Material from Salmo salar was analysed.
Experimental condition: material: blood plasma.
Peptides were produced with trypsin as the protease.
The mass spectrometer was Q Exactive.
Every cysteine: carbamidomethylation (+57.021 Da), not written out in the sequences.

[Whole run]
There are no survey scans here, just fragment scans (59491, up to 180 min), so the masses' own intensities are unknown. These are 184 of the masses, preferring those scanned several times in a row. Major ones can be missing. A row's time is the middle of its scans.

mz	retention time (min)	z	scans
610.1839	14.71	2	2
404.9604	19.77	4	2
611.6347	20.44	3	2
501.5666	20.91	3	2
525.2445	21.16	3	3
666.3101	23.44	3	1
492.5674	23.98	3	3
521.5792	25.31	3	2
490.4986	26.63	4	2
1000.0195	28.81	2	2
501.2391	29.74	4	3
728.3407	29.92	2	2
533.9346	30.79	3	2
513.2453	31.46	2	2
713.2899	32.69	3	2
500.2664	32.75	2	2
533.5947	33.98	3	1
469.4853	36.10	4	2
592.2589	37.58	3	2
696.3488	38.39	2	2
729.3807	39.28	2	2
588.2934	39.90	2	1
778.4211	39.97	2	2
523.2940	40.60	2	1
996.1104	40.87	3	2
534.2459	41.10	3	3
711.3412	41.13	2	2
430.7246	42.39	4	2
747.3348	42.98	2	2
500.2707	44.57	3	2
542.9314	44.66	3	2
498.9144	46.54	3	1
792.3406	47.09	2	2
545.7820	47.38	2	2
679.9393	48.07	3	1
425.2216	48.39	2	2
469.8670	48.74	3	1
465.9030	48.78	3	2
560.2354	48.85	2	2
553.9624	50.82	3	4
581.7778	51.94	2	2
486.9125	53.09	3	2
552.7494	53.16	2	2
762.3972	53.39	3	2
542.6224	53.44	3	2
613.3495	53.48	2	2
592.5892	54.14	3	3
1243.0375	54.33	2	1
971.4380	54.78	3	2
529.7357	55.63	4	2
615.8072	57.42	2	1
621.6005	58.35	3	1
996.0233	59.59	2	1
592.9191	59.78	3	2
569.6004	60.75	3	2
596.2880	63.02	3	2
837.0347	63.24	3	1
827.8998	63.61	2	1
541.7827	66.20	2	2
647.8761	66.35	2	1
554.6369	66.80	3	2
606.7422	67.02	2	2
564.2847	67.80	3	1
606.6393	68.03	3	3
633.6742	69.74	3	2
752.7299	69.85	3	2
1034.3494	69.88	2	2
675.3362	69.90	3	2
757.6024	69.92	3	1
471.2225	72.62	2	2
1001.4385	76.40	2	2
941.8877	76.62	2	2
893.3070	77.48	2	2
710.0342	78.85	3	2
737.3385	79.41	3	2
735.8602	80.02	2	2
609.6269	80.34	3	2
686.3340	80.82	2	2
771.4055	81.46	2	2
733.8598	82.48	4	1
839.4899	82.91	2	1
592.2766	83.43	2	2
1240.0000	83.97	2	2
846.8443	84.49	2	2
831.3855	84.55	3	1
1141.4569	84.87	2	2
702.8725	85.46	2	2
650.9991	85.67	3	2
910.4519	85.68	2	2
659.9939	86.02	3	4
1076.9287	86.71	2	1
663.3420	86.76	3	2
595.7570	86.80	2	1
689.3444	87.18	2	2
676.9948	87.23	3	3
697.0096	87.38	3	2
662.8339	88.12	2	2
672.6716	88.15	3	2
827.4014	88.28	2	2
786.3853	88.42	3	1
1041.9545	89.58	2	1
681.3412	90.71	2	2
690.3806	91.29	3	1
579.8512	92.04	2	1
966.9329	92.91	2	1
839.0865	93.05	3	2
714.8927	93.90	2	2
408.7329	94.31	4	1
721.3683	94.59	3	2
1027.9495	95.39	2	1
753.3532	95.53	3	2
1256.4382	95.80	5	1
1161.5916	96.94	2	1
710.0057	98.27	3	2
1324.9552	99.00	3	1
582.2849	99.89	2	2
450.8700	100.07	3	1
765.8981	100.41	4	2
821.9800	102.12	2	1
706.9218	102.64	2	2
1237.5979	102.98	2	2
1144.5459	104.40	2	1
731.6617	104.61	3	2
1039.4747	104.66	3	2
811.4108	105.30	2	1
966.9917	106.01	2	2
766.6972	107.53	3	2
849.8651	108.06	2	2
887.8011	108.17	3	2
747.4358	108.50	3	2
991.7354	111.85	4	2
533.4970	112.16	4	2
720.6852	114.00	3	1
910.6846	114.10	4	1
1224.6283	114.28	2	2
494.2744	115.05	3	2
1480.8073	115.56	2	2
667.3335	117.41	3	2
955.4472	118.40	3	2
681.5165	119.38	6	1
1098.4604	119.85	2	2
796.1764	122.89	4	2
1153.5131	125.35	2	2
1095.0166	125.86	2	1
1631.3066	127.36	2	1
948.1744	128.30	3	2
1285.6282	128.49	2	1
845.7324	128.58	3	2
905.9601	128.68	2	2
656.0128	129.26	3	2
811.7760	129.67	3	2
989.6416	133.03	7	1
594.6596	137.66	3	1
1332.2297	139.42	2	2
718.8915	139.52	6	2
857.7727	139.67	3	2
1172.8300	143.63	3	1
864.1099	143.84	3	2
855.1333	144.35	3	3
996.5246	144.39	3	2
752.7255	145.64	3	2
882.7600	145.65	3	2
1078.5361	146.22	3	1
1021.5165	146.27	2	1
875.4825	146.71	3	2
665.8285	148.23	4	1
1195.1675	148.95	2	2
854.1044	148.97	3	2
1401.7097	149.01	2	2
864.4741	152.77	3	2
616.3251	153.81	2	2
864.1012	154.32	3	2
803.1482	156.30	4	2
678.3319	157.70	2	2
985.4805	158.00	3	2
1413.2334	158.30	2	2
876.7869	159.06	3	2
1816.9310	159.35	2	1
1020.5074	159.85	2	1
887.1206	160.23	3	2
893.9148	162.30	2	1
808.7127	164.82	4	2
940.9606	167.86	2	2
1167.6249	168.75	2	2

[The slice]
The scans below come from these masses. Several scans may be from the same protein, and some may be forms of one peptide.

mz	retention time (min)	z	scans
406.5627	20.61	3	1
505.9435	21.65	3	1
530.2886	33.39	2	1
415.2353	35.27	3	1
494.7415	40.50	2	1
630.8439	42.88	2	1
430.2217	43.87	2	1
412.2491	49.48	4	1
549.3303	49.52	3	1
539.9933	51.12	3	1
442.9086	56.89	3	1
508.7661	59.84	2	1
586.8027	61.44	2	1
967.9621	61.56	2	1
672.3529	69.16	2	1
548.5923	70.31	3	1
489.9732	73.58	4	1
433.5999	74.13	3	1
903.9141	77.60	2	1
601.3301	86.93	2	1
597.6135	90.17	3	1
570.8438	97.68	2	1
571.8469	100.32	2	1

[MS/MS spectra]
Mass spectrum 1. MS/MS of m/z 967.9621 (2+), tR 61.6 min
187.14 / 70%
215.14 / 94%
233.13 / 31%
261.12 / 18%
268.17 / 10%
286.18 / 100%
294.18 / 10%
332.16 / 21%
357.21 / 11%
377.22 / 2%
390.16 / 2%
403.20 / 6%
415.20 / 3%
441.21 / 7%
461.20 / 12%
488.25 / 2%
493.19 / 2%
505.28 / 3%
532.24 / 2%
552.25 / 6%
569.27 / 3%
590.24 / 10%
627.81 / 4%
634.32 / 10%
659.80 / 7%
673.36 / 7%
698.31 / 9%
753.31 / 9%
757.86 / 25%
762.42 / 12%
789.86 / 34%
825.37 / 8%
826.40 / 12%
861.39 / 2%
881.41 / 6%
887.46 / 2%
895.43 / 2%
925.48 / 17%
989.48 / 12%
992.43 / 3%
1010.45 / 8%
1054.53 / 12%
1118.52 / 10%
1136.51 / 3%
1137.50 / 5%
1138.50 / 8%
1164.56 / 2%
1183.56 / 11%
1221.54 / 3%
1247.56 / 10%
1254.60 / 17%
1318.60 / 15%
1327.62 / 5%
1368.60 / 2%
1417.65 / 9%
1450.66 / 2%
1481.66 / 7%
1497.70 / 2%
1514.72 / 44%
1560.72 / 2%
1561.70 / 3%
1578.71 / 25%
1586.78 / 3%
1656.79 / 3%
Ion assignments: 294.18 -> y2, 441.21 -> y3, 569.27 -> y4, 698.31 -> y5, 826.40 -> y6, 989.48 -> y7, 1118.52 -> y8, 1247.56 -> y9, 1318.60 -> y10, 659.80 -> y10^2, 1481.66 -> y11, 1578.71 -> y12, 789.86 -> y12^2, 825.37 -> y13^2, 215.14 -> b2, 286.18 -> b3, 357.21 -> b4, 377.22 -> y3-64, 505.28 -> y4-64, 552.25 -> y4-17, 762.42 -> y6-64, 925.48 -> y7-64, 1183.56 -> y9-64, 1254.60 -> y10-64, 627.81 -> y10-64^2, 1417.65 -> y11-64, 1514.72 -> y12-64, 1560.72 -> y12-18, 1561.70 -> y12-17, 757.86 -> y12-64^2, 1656.79 -> y14-64, 268.17 -> b3-18, 187.14 -> a2, 233.13 -> internal PY-28, 261.12 -> internal PY, 332.16 -> internal APY, 403.20 -> internal AAPY, 461.20 -> internal PYAE, 493.19 -> internal YAEE, 590.24 -> internal PYAEE, 753.31 -> internal PYAEEY
Peptide: TLAAPYAEEYKEQM(ox)FK
Match confidence: 0.99
Source protein: Apolipoprotein A-I isoform X1 (LOC100136573, A0A1S3NQ06)

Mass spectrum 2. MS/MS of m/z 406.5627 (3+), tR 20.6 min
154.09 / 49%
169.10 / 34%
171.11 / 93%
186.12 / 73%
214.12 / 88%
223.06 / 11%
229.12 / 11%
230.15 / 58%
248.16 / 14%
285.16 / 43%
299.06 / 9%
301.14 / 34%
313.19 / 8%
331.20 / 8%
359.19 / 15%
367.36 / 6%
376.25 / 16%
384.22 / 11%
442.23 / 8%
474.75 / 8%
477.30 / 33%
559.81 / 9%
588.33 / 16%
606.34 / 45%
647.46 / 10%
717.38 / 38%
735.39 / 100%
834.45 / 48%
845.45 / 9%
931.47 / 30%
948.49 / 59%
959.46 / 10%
Ion assignments: 248.16 -> y2, 376.25 -> y3, 477.30 -> y4, 606.34 -> y5, 735.39 -> y6, 834.45 -> y7, 948.49 -> y8, 474.75 -> y8^2, 559.81 -> y10^2, 171.11 -> b2, 384.22 -> b4, 230.15 -> y2-18, 588.33 -> y5-18, 717.38 -> y6-18, 359.19 -> y6-18^2, 931.47 -> y8-17, 186.12 -> internal VN-28, 214.12 -> internal VN, 229.12 -> internal VE, 285.16 -> internal AVN, 313.19 -> internal VNV, 331.20 -> internal TKT, 442.23 -> internal VNVE
Peptide: VAVNVEETKTK
Match confidence: 0.99
Source protein: Apolipoprotein A-I isoform X1 (LOC100136573, A0A1S3NQ06)

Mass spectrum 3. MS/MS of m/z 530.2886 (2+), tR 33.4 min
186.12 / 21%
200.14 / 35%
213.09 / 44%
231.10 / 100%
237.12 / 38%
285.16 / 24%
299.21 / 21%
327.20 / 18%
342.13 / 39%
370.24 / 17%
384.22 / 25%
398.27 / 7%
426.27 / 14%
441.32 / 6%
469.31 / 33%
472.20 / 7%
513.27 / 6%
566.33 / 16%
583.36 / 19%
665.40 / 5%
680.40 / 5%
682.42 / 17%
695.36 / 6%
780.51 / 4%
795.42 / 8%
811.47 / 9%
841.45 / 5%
Ion assignments: 200.14 -> b2, 299.21 -> b3, 370.24 -> b4, 469.31 -> b5, 583.36 -> b6, 682.42 -> b7, 811.47 -> b8, 231.10 -> y2-18, 566.33 -> b6-17, 665.40 -> b7-17, 441.32 -> a5, 285.16 -> internal AVN, 384.22 -> internal VAVN, 398.27 -> internal KVAV, 472.20 -> internal NVEE
Peptide: AKVAVNVEET
Match confidence: 0.99
Source protein: Apolipoprotein A-I isoform X1 (LOC100136573, A0A1S3NQ06)

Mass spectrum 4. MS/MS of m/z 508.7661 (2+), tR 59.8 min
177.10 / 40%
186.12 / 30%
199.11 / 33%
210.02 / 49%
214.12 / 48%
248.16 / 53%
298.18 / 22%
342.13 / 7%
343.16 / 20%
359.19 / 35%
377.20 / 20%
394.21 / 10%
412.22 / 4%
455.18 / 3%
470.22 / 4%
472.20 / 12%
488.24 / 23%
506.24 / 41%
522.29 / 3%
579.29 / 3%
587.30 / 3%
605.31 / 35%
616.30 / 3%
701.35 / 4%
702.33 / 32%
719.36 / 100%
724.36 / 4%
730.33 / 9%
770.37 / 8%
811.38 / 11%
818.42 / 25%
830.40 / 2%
Ion assignments: 248.16 -> y2, 377.20 -> y3, 506.24 -> y4, 605.31 -> y5, 719.36 -> y6, 818.42 -> y7, 199.11 -> b2, 298.18 -> b3, 412.22 -> b4, 359.19 -> y3-18, 488.24 -> y4-18, 587.30 -> y5-18, 701.35 -> y6-18, 702.33 -> y6-17, 394.21 -> b4-18, 186.12 -> internal VN-28, 214.12 -> internal VN, 343.16 -> internal NVE, 472.20 -> internal NVEE
Peptide: (fo)-VAVNVEETK
Match confidence: 0.90
Source protein: Apolipoprotein A-I isoform X1 (LOC100136573, A0A1S3NQ06)

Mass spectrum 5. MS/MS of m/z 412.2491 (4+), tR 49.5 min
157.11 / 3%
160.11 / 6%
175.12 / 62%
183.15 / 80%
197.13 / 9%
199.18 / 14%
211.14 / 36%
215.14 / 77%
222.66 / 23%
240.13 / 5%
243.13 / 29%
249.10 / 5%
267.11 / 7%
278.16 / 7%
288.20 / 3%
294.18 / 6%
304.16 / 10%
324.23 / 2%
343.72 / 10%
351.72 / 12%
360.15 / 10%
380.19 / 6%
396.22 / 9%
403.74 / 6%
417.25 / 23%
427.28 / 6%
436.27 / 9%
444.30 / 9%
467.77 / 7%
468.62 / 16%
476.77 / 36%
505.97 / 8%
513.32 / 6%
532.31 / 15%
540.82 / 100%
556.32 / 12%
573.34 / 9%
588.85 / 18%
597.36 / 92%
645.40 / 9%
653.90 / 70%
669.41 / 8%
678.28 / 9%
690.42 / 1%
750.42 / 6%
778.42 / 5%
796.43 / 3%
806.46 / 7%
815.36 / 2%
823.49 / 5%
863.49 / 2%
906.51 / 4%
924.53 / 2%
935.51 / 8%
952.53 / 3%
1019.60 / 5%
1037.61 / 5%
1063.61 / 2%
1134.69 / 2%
Ion assignments: 175.12 -> y1, 444.30 -> y3, 222.66 -> y3^2, 573.34 -> y4, 343.72 -> y5^2, 952.53 -> y7, 476.77 -> y7^2, 540.82 -> y8^2, 597.36 -> y9^2, 653.90 -> y10^2, 436.27 -> y10^3, 468.62 -> y11^3, 351.72 -> y11^4, 243.13 -> b2, 823.49 -> b7, 157.11 -> y1-18, 427.28 -> y3-17, 556.32 -> y4-17, 669.41 -> y5-17, 935.51 -> y7-17, 467.77 -> y7-18^2, 532.31 -> y8-17^2, 588.85 -> y9-17^2, 806.46 -> b7-17, 403.74 -> b7-17^2, 215.14 -> a2, 183.15 -> internal PL-28, 211.14 -> internal PL, 249.10 -> internal EH-18, 267.11 -> internal EH, 324.23 -> internal PLI, 380.19 -> internal EHI
Peptide: LEPLIKEHIELRR
Match confidence: 0.99
Source protein: Apolipoprotein A-I isoform X1 (LOC100136573, A0A1S3NQ06)

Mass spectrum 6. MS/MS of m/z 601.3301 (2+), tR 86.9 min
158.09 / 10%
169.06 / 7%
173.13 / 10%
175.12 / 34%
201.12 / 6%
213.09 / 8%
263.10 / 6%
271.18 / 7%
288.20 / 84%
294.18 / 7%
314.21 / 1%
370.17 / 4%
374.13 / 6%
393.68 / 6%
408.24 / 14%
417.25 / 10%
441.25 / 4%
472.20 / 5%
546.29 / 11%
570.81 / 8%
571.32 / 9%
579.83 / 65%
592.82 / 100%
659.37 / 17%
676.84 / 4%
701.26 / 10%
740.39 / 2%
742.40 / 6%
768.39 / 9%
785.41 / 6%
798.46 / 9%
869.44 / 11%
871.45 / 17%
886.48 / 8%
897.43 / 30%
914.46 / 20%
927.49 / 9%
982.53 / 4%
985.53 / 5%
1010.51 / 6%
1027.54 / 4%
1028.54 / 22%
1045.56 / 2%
Ion assignments: 175.12 -> y1, 288.20 -> y2, 417.25 -> y3, 659.37 -> y5, 408.24 -> y6^2, 1045.56 -> y8, 785.41 -> b6, 914.46 -> b7, 1027.54 -> b8, 158.09 -> y1-17, 271.18 -> y2-17, 927.49 -> y7-17, 1028.54 -> y8-17, 768.39 -> b6-17, 897.43 -> b7-17, 1010.51 -> b8-17, 592.82 -> prec-17^2
Peptide: (carb)-LTERLEELR
Match confidence: 0.90
Source protein: Apolipoprotein A-I isoform X1 (LOC100136573, A0A1S3NQ06)

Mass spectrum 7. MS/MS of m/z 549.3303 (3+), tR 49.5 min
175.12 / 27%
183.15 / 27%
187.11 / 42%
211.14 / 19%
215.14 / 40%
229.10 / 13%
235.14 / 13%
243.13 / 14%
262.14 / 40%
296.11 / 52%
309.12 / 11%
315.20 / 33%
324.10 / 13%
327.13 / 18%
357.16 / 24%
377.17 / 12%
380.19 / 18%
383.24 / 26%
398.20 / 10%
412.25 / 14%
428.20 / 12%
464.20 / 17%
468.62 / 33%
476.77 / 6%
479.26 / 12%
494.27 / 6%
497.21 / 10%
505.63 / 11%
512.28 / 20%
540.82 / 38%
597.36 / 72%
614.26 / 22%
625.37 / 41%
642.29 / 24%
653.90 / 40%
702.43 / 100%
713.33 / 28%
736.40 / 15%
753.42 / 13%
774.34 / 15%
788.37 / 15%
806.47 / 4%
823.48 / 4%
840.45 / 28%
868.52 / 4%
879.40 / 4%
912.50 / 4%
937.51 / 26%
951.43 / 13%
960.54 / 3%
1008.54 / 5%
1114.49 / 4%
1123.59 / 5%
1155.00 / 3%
The same neutral mass as scan 5, at another charge and at about the same time. Shared peaks include scan 5's b2, y1, y7^2, y8^2, y9^2, y10^2 and y11^3.
Ion assignments: 175.12 -> y1, 476.77 -> y7^2, 540.82 -> y8^2, 597.36 -> y9^2, 653.90 -> y10^2, 702.43 -> y11^2, 468.62 -> y11^3, 243.13 -> b2, 412.25 -> b7^2, 806.47 -> b7-17, 215.14 -> a2, 380.19 -> internal EHI
Peptide: LEPLIKEHIELRR
Match confidence: 0.99
Source protein: Apolipoprotein A-I isoform X1 (LOC100136573, A0A1S3NQ06)

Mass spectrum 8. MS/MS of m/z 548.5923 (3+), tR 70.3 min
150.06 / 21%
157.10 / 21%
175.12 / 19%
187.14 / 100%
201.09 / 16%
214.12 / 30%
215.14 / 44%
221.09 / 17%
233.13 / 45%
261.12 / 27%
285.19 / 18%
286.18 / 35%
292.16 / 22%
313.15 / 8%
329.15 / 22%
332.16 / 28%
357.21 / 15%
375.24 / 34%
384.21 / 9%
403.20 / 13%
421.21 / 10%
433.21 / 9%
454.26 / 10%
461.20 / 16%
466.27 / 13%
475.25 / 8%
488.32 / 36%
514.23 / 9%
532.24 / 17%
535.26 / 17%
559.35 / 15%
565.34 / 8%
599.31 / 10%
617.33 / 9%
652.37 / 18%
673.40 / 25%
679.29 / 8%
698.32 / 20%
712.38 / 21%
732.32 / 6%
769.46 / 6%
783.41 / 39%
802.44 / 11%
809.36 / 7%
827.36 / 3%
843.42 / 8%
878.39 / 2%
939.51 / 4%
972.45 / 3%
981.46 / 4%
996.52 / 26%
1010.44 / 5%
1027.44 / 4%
Compared with scan 1, the neutral mass is about 291.15 Da lighter. The peaks in common include scan 1's b2, b3 and b4. Moved by the same mass: scan 1's y3 to 150.06 (y1 here), y6 to 535.26 (y4 here), y7 to 698.32 (y5 here), y8 to 827.36 (y6 here), y10 to 1027.44 (y8 here).
Ion assignments: 150.06 -> y1, 535.26 -> y4, 698.32 -> y5, 827.36 -> y6, 1027.44 -> y8, 215.14 -> b2, 286.18 -> b3, 357.21 -> b4, 454.26 -> b5, 617.33 -> b6, 599.31 -> b6-18, 187.14 -> a2, 332.16 -> internal APY, 403.20 -> internal AAPY, 421.21 -> internal EYK, 461.20 -> internal PYAE
Peptide: TLAAPYAEEYKEQM
Match confidence: 0.99
Source protein: Apolipoprotein A-I isoform X1 (LOC100136573, A0A1S3NQ06)

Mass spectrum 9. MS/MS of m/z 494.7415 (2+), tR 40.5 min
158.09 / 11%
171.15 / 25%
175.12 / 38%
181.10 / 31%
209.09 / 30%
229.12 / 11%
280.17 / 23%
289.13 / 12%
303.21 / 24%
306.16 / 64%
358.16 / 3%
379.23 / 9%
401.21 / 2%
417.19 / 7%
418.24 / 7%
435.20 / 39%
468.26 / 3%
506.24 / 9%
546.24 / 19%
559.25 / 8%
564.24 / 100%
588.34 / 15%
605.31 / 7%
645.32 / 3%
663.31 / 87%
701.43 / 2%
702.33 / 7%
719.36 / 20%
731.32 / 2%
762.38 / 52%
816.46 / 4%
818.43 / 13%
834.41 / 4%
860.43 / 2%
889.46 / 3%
Ion assignments: 175.12 -> y1, 306.16 -> y2, 435.20 -> y3, 564.24 -> y4, 663.31 -> y5, 762.38 -> y6, 158.09 -> y1-17, 289.13 -> y2-17, 417.19 -> y3-18, 546.24 -> y4-18, 209.09 -> b2-18, 229.12 -> internal VE, 358.16 -> internal VEE
Peptide: EPVVEEMR
Match confidence: 0.99
Source protein: Apolipoprotein A-I isoform X1 (LOC100136573, A0A1S3NQ06)

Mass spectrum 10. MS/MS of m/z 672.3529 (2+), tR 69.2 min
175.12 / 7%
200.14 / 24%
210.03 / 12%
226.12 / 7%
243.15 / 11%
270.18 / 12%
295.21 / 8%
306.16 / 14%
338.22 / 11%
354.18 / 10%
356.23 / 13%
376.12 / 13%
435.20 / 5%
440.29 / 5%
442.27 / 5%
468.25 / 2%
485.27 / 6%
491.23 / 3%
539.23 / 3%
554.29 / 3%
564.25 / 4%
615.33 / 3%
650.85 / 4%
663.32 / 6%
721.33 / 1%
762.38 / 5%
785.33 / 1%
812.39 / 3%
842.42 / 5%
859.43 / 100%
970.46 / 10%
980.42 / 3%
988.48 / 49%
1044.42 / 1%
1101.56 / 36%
Against scan 9, the neutral mass is about 355.22 Da heavier. Recurring here: that scan's y1, y2, y3, y4, y5 and y6.
Ion assignments: 175.12 -> y1, 306.16 -> y2, 435.20 -> y3, 564.25 -> y4, 663.32 -> y5, 762.38 -> y6, 859.43 -> y7, 988.48 -> y8, 1101.56 -> y9, 615.33 -> y10^2, 243.15 -> b2, 356.23 -> b3, 485.27 -> b4, 970.46 -> y8-18, 226.12 -> b2-17, 338.22 -> b3-18, 468.25 -> b4-17, 554.29 -> internal PVVEE
Peptide: (carb)-AKIEPVVEEMR
Match confidence: 0.90
Source protein: Apolipoprotein A-I isoform X1 (LOC100136573, A0A1S3NQ06)

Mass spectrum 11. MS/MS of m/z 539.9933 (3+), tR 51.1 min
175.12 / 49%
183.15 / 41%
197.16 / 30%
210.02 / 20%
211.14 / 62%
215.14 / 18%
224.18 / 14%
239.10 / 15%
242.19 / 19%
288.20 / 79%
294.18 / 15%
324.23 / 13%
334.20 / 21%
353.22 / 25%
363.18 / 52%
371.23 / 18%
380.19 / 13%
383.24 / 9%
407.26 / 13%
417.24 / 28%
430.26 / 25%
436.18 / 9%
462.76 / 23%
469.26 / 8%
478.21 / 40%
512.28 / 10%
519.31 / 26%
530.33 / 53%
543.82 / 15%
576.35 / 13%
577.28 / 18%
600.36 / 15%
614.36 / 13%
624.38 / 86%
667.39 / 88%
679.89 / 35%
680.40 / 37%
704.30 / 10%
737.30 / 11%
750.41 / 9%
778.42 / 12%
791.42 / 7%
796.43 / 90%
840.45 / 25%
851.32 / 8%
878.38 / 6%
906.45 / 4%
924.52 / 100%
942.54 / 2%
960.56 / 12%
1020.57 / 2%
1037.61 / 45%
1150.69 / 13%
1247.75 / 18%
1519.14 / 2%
Ion assignments: 175.12 -> y1, 288.20 -> y2, 417.24 -> y3, 530.33 -> y4, 667.39 -> y5, 334.20 -> y5^2, 796.43 -> y6, 924.52 -> y7, 462.76 -> y7^2, 1037.61 -> y8, 519.31 -> y8^2, 1150.69 -> y9, 1247.75 -> y10, 624.38 -> y10^2, 242.19 -> b2, 371.23 -> b3, 778.42 -> y6-18, 1020.57 -> y8-17, 679.89 -> y11-18^2, 224.18 -> b2-18, 353.22 -> b3-18, 183.15 -> internal PL-28, 211.14 -> internal PL, 324.23 -> internal PLI, 380.19 -> internal EHI, 680.40 -> y11-18^2 13C
Peptide: KLEPLIKEHIELR
Match confidence: 0.99
Source protein: Apolipoprotein A-I isoform X1 (LOC100136573, A0A1S3NQ06)

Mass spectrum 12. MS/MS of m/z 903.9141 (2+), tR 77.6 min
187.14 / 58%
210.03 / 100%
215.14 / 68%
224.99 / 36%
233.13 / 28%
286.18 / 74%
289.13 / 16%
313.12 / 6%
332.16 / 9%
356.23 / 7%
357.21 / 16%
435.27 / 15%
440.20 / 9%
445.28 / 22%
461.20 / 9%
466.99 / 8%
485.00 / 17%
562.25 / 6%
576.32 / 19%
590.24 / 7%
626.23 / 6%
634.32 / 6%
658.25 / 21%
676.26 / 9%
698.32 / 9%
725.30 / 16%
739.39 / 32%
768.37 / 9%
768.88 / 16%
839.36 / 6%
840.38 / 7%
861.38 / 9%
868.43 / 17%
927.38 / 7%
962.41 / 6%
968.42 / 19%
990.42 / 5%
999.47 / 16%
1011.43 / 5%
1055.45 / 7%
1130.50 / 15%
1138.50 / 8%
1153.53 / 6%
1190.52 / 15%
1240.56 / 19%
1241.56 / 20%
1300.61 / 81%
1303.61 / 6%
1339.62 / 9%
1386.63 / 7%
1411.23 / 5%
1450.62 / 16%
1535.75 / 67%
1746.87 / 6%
Compared with scan 1, this peptide measures about 128.10 Da lighter. Shared peaks include scan 1's b2, b3 and b4. Shifted by that mass: scan 1's y3 to 313.12 (y2 here), y6 to 698.32 (y5 here), y7 to 861.38 (y6 here), y8 to 990.42 (y7 here), y10 to 1190.52 (y9 here).
Ion assignments: 313.12 -> y2, 698.32 -> y5, 861.38 -> y6, 990.42 -> y7, 1190.52 -> y9, 1450.62 -> y11, 215.14 -> b2, 286.18 -> b3, 357.21 -> b4, 634.32 -> y5-64, 1386.63 -> y11-64, 187.14 -> a2, 332.16 -> internal APY, 461.20 -> internal PYAE, 590.24 -> internal PYAEE
Peptide: TLAAPYAEEYKEQM(ox)F
Match confidence: 0.99
Source protein: Apolipoprotein A-I isoform X1 (LOC100136573, A0A1S3NQ06)

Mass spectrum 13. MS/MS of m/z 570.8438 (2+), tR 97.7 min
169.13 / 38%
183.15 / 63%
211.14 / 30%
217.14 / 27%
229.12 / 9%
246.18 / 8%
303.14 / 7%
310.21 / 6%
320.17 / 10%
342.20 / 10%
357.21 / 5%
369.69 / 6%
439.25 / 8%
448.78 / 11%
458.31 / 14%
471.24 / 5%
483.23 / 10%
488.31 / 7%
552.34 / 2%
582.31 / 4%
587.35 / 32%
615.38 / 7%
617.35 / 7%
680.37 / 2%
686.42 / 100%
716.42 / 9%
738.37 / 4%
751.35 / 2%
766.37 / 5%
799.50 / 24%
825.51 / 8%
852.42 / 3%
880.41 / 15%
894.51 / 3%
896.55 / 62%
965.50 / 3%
Ion assignments: 458.31 -> y4, 587.35 -> y5, 686.42 -> y6, 799.50 -> y7, 896.55 -> y8, 448.78 -> y8^2, 217.14 -> a2, 183.15 -> internal PI-28, 211.14 -> internal PI, 229.12 -> internal VE, 310.21 -> internal PIV, 342.20 -> internal IVE, 439.25 -> internal PIVE, 552.34 -> internal PIVEI
Peptide: LMPIVEIVRA
Match confidence: 0.99
Source protein: Apolipoprotein A-I isoform X1 (LOC100136573, A0A1S3NQ06)

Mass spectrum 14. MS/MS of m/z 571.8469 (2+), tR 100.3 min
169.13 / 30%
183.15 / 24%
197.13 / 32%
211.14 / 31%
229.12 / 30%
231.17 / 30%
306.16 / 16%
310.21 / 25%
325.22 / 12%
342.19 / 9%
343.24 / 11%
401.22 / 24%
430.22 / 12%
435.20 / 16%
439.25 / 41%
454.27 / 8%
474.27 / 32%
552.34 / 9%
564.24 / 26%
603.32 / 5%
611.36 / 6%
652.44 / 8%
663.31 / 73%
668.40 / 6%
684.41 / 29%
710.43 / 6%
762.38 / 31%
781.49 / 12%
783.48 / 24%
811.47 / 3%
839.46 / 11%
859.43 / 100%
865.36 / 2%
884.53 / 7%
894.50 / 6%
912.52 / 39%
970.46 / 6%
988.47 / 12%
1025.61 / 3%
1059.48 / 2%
Ion assignments: 231.17 -> y2, 343.24 -> b3, 474.27 -> b4, 684.41 -> b6, 783.48 -> b7, 912.52 -> b8, 1025.61 -> b9, 325.22 -> b3-18, 884.53 -> a8, 310.21 -> internal PIV, 439.25 -> internal PIVE, 552.34 -> internal PIVEI
Peptide: TKLMPIVEIV
Match confidence: 0.99
Source protein: Apolipoprotein A-I isoform X1 (LOC100136573, A0A1S3NQ06)

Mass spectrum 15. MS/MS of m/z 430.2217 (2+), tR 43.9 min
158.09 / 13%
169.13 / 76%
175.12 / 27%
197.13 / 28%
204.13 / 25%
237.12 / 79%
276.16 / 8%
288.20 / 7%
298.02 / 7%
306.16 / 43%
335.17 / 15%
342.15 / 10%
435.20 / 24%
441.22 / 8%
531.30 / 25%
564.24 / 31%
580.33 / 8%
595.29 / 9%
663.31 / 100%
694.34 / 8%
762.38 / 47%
Relative to scan 9, the neutral mass is about 129.04 Da lighter. Recurring here: that scan's y1, y2, y3, y4, y5 and y6.
Ion assignments: 175.12 -> y1, 306.16 -> y2, 435.20 -> y3, 564.24 -> y4, 663.31 -> y5, 762.38 -> y6, 197.13 -> b2, 158.09 -> y1-17, 169.13 -> a2
Peptide: PVVEEMR
Match confidence: 0.99
Source protein: Apolipoprotein A-I isoform X1 (LOC100136573, A0A1S3NQ06)

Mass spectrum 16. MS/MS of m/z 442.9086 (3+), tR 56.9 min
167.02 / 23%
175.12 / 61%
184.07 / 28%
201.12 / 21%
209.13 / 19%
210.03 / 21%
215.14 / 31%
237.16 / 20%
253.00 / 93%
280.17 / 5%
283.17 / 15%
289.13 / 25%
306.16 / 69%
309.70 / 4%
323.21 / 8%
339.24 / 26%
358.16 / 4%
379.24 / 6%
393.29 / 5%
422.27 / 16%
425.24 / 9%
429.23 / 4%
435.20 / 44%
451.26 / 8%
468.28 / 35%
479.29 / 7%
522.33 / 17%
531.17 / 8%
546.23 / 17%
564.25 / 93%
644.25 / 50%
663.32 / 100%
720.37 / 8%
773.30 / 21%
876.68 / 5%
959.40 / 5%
Relative to scan 10, this peptide measures about 16.99 Da lighter. The peaks in common include that scan's y1, y2, y3, y4 and y5. Moved by the same mass: that scan's b3 to 339.24, b4 to 468.28.
Ion assignments: 175.12 -> y1, 306.16 -> y2, 435.20 -> y3, 564.25 -> y4, 663.32 -> y5, 339.24 -> b3, 468.28 -> b4, 283.17 -> b5^2, 289.13 -> y2-17, 546.23 -> y4-18, 209.13 -> b2-17, 451.26 -> b4-17, 358.16 -> internal VEE, 425.24 -> internal EPVV
Peptide: (+26)-AKIEPVVEEMR
Match confidence: 0.90
Source protein: Apolipoprotein A-I isoform X1 (LOC100136573, A0A1S3NQ06)

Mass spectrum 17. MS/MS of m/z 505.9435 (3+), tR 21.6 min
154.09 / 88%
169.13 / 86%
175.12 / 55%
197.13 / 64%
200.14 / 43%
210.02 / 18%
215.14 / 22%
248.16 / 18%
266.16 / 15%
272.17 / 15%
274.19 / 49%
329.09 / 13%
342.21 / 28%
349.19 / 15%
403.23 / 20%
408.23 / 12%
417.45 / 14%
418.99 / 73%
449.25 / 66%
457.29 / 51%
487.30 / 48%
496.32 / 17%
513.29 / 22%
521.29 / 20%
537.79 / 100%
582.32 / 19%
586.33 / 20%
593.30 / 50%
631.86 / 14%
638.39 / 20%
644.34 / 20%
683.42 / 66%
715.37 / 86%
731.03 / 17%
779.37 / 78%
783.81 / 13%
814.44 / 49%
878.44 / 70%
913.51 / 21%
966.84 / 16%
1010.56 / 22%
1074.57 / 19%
Ion assignments: 521.29 -> y4, 779.37 -> y6, 878.44 -> y7, 1074.57 -> y9, 537.79 -> y9^2, 200.14 -> b2, 638.39 -> b6, 457.29 -> y4-64, 586.33 -> y5-64, 715.37 -> y6-64, 913.51 -> y8-64
Peptide: AKIEPVVEEM(ox)RAK
Match confidence: 0.90
Source protein: Apolipoprotein A-I isoform X1 (LOC100136573, A0A1S3NQ06)

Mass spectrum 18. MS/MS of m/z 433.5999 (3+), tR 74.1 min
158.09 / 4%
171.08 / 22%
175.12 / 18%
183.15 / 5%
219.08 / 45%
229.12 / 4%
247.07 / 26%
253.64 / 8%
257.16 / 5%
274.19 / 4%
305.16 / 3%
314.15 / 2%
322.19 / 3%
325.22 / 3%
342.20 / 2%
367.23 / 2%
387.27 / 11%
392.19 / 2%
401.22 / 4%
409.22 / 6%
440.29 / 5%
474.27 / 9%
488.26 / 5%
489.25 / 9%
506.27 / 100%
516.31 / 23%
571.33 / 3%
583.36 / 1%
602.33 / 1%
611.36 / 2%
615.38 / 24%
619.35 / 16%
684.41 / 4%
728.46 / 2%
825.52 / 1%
Compared with scan 14, the neutral mass is about 156.10 Da heavier. Recurring here: scan 14's b4 and b6. Moved by the same mass: scan 14's y2 to 387.27 (y3 here).
Ion assignments: 175.12 -> y1, 274.19 -> y2, 387.27 -> y3, 516.31 -> y4, 615.38 -> y5, 728.46 -> y6, 825.52 -> y7, 474.27 -> b4, 571.33 -> b5, 684.41 -> b6, 158.09 -> y1-17, 257.16 -> y2-17, 325.22 -> b3-18, 342.20 -> internal IVE
Peptide: TKLMPIVEIVR
Match confidence: 0.99
Source protein: Apolipoprotein A-I isoform X1 (LOC100136573, A0A1S3NQ06)

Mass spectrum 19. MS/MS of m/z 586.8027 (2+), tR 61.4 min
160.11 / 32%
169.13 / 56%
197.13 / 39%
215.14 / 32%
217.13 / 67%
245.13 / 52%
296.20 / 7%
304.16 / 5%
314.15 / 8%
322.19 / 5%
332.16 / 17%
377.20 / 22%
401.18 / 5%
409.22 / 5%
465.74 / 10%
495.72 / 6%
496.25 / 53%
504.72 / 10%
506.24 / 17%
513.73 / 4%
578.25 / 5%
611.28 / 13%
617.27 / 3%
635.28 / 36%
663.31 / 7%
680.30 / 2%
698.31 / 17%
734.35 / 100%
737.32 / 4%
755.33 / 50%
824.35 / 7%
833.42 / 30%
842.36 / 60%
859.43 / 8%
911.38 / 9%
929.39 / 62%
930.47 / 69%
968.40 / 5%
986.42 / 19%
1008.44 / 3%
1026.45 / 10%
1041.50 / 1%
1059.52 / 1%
Ion assignments: 377.20 -> y3, 506.24 -> y4, 635.28 -> y5, 734.35 -> y6, 833.42 -> y7, 930.47 -> y8, 465.74 -> y8^2, 617.27 -> y5-18, 1041.50 -> y9-18, 215.14 -> a2, 296.20 -> internal PVV
Peptide: IEPVVEEMRA
Match confidence: 0.99
Source protein: Apolipoprotein A-I isoform X1 (LOC100136573, A0A1S3NQ06)

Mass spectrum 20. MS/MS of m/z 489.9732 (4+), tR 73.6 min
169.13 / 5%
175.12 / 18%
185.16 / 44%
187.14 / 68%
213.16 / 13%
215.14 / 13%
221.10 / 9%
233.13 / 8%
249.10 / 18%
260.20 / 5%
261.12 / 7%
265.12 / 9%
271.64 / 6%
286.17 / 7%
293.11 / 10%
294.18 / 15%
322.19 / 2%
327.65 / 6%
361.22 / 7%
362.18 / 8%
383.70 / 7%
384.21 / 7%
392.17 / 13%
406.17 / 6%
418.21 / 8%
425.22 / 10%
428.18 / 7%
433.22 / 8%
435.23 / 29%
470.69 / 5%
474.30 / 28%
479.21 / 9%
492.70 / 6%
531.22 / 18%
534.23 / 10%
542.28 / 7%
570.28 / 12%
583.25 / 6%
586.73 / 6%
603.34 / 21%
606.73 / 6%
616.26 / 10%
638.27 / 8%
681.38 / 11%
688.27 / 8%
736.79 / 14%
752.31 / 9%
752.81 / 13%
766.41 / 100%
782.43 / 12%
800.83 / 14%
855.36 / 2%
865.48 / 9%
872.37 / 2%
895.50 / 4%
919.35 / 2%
Compared with scan 1, the neutral mass is about 21.95 Da heavier. Recurring here: that scan's b2, b3 and y2. Moved by the same mass, divided by the ion's charge: scan 1's y12^2 to 800.83.
Ion assignments: 294.18 -> y2, 425.22 -> y3, 752.31 -> y11^2, 800.83 -> y12^2, 534.23 -> y12^3, 215.14 -> b2, 286.17 -> b3, 855.36 -> b8, 638.27 -> b11^2, 187.14 -> a2, 752.81 -> y11^2 13C
Peptide: TLAAPYAEEYKEQMFK + a calcium ion in place of two protons (+37.947 Da) (site open)
Match confidence: 0.90
Source protein: Apolipoprotein A-I isoform X1 (LOC100136573, A0A1S3NQ06)

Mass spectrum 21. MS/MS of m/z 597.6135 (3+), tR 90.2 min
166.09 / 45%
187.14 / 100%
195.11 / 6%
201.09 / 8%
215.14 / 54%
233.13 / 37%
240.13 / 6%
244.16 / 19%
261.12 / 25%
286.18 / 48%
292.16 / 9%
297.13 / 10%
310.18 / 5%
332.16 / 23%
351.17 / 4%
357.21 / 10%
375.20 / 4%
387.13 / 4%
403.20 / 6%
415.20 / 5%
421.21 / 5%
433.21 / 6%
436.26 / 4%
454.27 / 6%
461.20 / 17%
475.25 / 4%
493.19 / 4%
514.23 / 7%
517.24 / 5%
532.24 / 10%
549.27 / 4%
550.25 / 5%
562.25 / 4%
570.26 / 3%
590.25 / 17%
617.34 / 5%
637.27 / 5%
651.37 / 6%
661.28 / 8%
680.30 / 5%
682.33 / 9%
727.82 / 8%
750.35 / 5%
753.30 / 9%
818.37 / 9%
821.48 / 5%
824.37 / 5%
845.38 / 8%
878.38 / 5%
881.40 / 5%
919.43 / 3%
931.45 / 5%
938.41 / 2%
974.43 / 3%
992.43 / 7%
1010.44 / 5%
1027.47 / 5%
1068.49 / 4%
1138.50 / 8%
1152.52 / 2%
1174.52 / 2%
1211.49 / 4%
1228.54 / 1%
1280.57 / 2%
Relative to scan 12, this peptide measures about 15.99 Da lighter. Shared peaks include that scan's b2, b3 and b4. Shifted by that mass: that scan's y2 to 297.13, y5 to 682.33, y6 to 845.38, y7 to 974.43, y9 to 1174.52.
Ion assignments: 166.09 -> y1, 297.13 -> y2, 682.33 -> y5, 845.38 -> y6, 974.43 -> y7, 1174.52 -> y9, 215.14 -> b2, 286.18 -> b3, 357.21 -> b4, 454.27 -> b5, 617.34 -> b6, 436.26 -> b5-18, 187.14 -> a2, 201.09 -> internal AE, 233.13 -> internal PY-28, 240.13 -> internal AAP, 261.12 -> internal PY, 292.16 -> internal YK, 332.16 -> internal APY, 403.20 -> internal AAPY, 421.21 -> internal EYK, 461.20 -> internal PYAE, 493.19 -> internal YAEE, 517.24 -> internal KEQM, 549.27 -> internal YKEQ, 550.25 -> internal EEYK, 753.30 -> internal PYAEEY
Peptide: TLAAPYAEEYKEQMF
Match confidence: 0.99
Source protein: Apolipoprotein A-I isoform X1 (LOC100136573, A0A1S3NQ06)

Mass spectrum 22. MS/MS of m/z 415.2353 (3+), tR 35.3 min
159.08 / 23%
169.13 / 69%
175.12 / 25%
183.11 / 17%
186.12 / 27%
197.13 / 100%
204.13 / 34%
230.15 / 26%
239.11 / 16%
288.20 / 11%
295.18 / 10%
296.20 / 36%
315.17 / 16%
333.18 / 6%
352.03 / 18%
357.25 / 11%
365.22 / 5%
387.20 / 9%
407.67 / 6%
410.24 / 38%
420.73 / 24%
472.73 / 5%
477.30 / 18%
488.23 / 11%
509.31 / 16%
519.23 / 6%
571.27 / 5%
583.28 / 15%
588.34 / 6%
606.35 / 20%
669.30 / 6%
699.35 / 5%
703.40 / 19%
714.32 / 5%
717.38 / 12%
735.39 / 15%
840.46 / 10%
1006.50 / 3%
Against scan 2, this peptide measures about 26.02 Da heavier. Shared peaks include that scan's y4, y5 and y6. Moved by the same mass: that scan's b2 to 197.13, b4 to 410.24.
Ion assignments: 477.30 -> y4, 606.35 -> y5, 735.39 -> y6, 197.13 -> b2, 296.20 -> b3, 410.24 -> b4, 509.31 -> b5, 230.15 -> y2-18, 588.34 -> y5-18, 717.38 -> y6-18, 169.13 -> a2
Peptide: (+26)-VAVNVEETKTK
Match confidence: 0.90
Source protein: Apolipoprotein A-I isoform X1 (LOC100136573, A0A1S3NQ06)

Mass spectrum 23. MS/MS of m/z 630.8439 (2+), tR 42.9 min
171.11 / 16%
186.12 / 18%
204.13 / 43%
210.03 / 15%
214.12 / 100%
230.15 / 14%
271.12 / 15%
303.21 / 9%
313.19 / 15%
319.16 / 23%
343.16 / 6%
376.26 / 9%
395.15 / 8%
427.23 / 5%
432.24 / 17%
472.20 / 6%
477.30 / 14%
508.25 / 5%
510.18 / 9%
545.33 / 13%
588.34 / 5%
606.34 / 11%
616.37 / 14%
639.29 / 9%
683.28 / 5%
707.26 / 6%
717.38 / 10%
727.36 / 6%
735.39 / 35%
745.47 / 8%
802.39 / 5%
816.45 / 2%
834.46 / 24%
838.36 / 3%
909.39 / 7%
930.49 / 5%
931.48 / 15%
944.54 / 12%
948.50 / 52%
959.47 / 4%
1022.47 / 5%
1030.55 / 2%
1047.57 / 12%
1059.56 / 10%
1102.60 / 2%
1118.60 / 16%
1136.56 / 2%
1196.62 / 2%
Against scan 2, this peptide measures about 43.01 Da heavier. Recurring here: scan 2's y3, y4, y5, y6, y7 and y8. Moved by the same mass: that scan's b2 to 214.12, b4 to 427.23.
Ion assignments: 376.26 -> y3, 477.30 -> y4, 606.34 -> y5, 735.39 -> y6, 834.46 -> y7, 948.50 -> y8, 1047.57 -> y9, 1118.60 -> y10, 214.12 -> b2, 313.19 -> b3, 427.23 -> b4, 230.15 -> y2-18, 588.34 -> y5-18, 717.38 -> y6-18, 816.45 -> y7-18, 930.49 -> y8-18, 931.48 -> y8-17, 1030.55 -> y9-17, 186.12 -> a2, 171.11 -> internal AV, 343.16 -> internal NVE, 472.20 -> internal NVEE
Peptide: (carb)-VAVNVEETKTK
Match confidence: 0.90
Source protein: Apolipoprotein A-I isoform X1 (LOC100136573, A0A1S3NQ06)

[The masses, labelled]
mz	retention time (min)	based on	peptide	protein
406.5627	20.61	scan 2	VAVNVEETKTK	Apolipoprotein A-I isoform X1 (A0A1S3NQ06)
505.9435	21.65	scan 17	AKIEPVVEEM(ox)RAK	Apolipoprotein A-I isoform X1 (A0A1S3NQ06)
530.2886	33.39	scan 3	AKVAVNVEET	Apolipoprotein A-I isoform X1 (A0A1S3NQ06)
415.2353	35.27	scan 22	(+26)-VAVNVEETKTK	Apolipoprotein A-I isoform X1 (A0A1S3NQ06)
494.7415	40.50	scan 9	EPVVEEMR	Apolipoprotein A-I isoform X1 (A0A1S3NQ06)
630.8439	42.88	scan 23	(carb)-VAVNVEETKTK	Apolipoprotein A-I isoform X1 (A0A1S3NQ06)
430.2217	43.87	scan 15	PVVEEMR	Apolipoprotein A-I isoform X1 (A0A1S3NQ06)
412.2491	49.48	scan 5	LEPLIKEHIELRR	Apolipoprotein A-I isoform X1 (A0A1S3NQ06)
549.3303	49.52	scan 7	LEPLIKEHIELRR	Apolipoprotein A-I isoform X1 (A0A1S3NQ06)
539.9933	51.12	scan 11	KLEPLIKEHIELR	Apolipoprotein A-I isoform X1 (A0A1S3NQ06)
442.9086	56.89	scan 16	(+26)-AKIEPVVEEMR	Apolipoprotein A-I isoform X1 (A0A1S3NQ06)
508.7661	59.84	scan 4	(fo)-VAVNVEETK	Apolipoprotein A-I isoform X1 (A0A1S3NQ06)
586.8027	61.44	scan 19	IEPVVEEMRA	Apolipoprotein A-I isoform X1 (A0A1S3NQ06)
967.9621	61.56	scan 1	TLAAPYAEEYKEQM(ox)FK	Apolipoprotein A-I isoform X1 (A0A1S3NQ06)
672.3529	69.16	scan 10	(carb)-AKIEPVVEEMR	Apolipoprotein A-I isoform X1 (A0A1S3NQ06)
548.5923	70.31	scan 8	TLAAPYAEEYKEQM	Apolipoprotein A-I isoform X1 (A0A1S3NQ06)
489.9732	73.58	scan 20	TLAAPYAEEYKEQMFK with a calcium ion in place of two protons (+37.947 Da); the site is not settled	Apolipoprotein A-I isoform X1 (A0A1S3NQ06)
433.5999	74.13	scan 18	TKLMPIVEIVR	Apolipoprotein A-I isoform X1 (A0A1S3NQ06)
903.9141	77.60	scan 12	TLAAPYAEEYKEQM(ox)F	Apolipoprotein A-I isoform X1 (A0A1S3NQ06)
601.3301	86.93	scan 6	(carb)-LTERLEELR	Apolipoprotein A-I isoform X1 (A0A1S3NQ06)
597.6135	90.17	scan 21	TLAAPYAEEYKEQMF	Apolipoprotein A-I isoform X1 (A0A1S3NQ06)
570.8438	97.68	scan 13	LMPIVEIVRA	Apolipoprotein A-I isoform X1 (A0A1S3NQ06)
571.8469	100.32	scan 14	TKLMPIVEIV	Apolipoprotein A-I isoform X1 (A0A1S3NQ06)

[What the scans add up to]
- Scans 1, 2, 3, 4, 5, 6, 7, 8, 9, 10, 11, 12, 13, 14, 15, 16, 17, 18, 19, 20, 21, 22 and 23: 17 peptides of Apolipoprotein A-I isoform X1 (LOC100136573, A0A1S3NQ06). These scans cover residues 138-151, 159-192 and 194-218 of its 262 residues.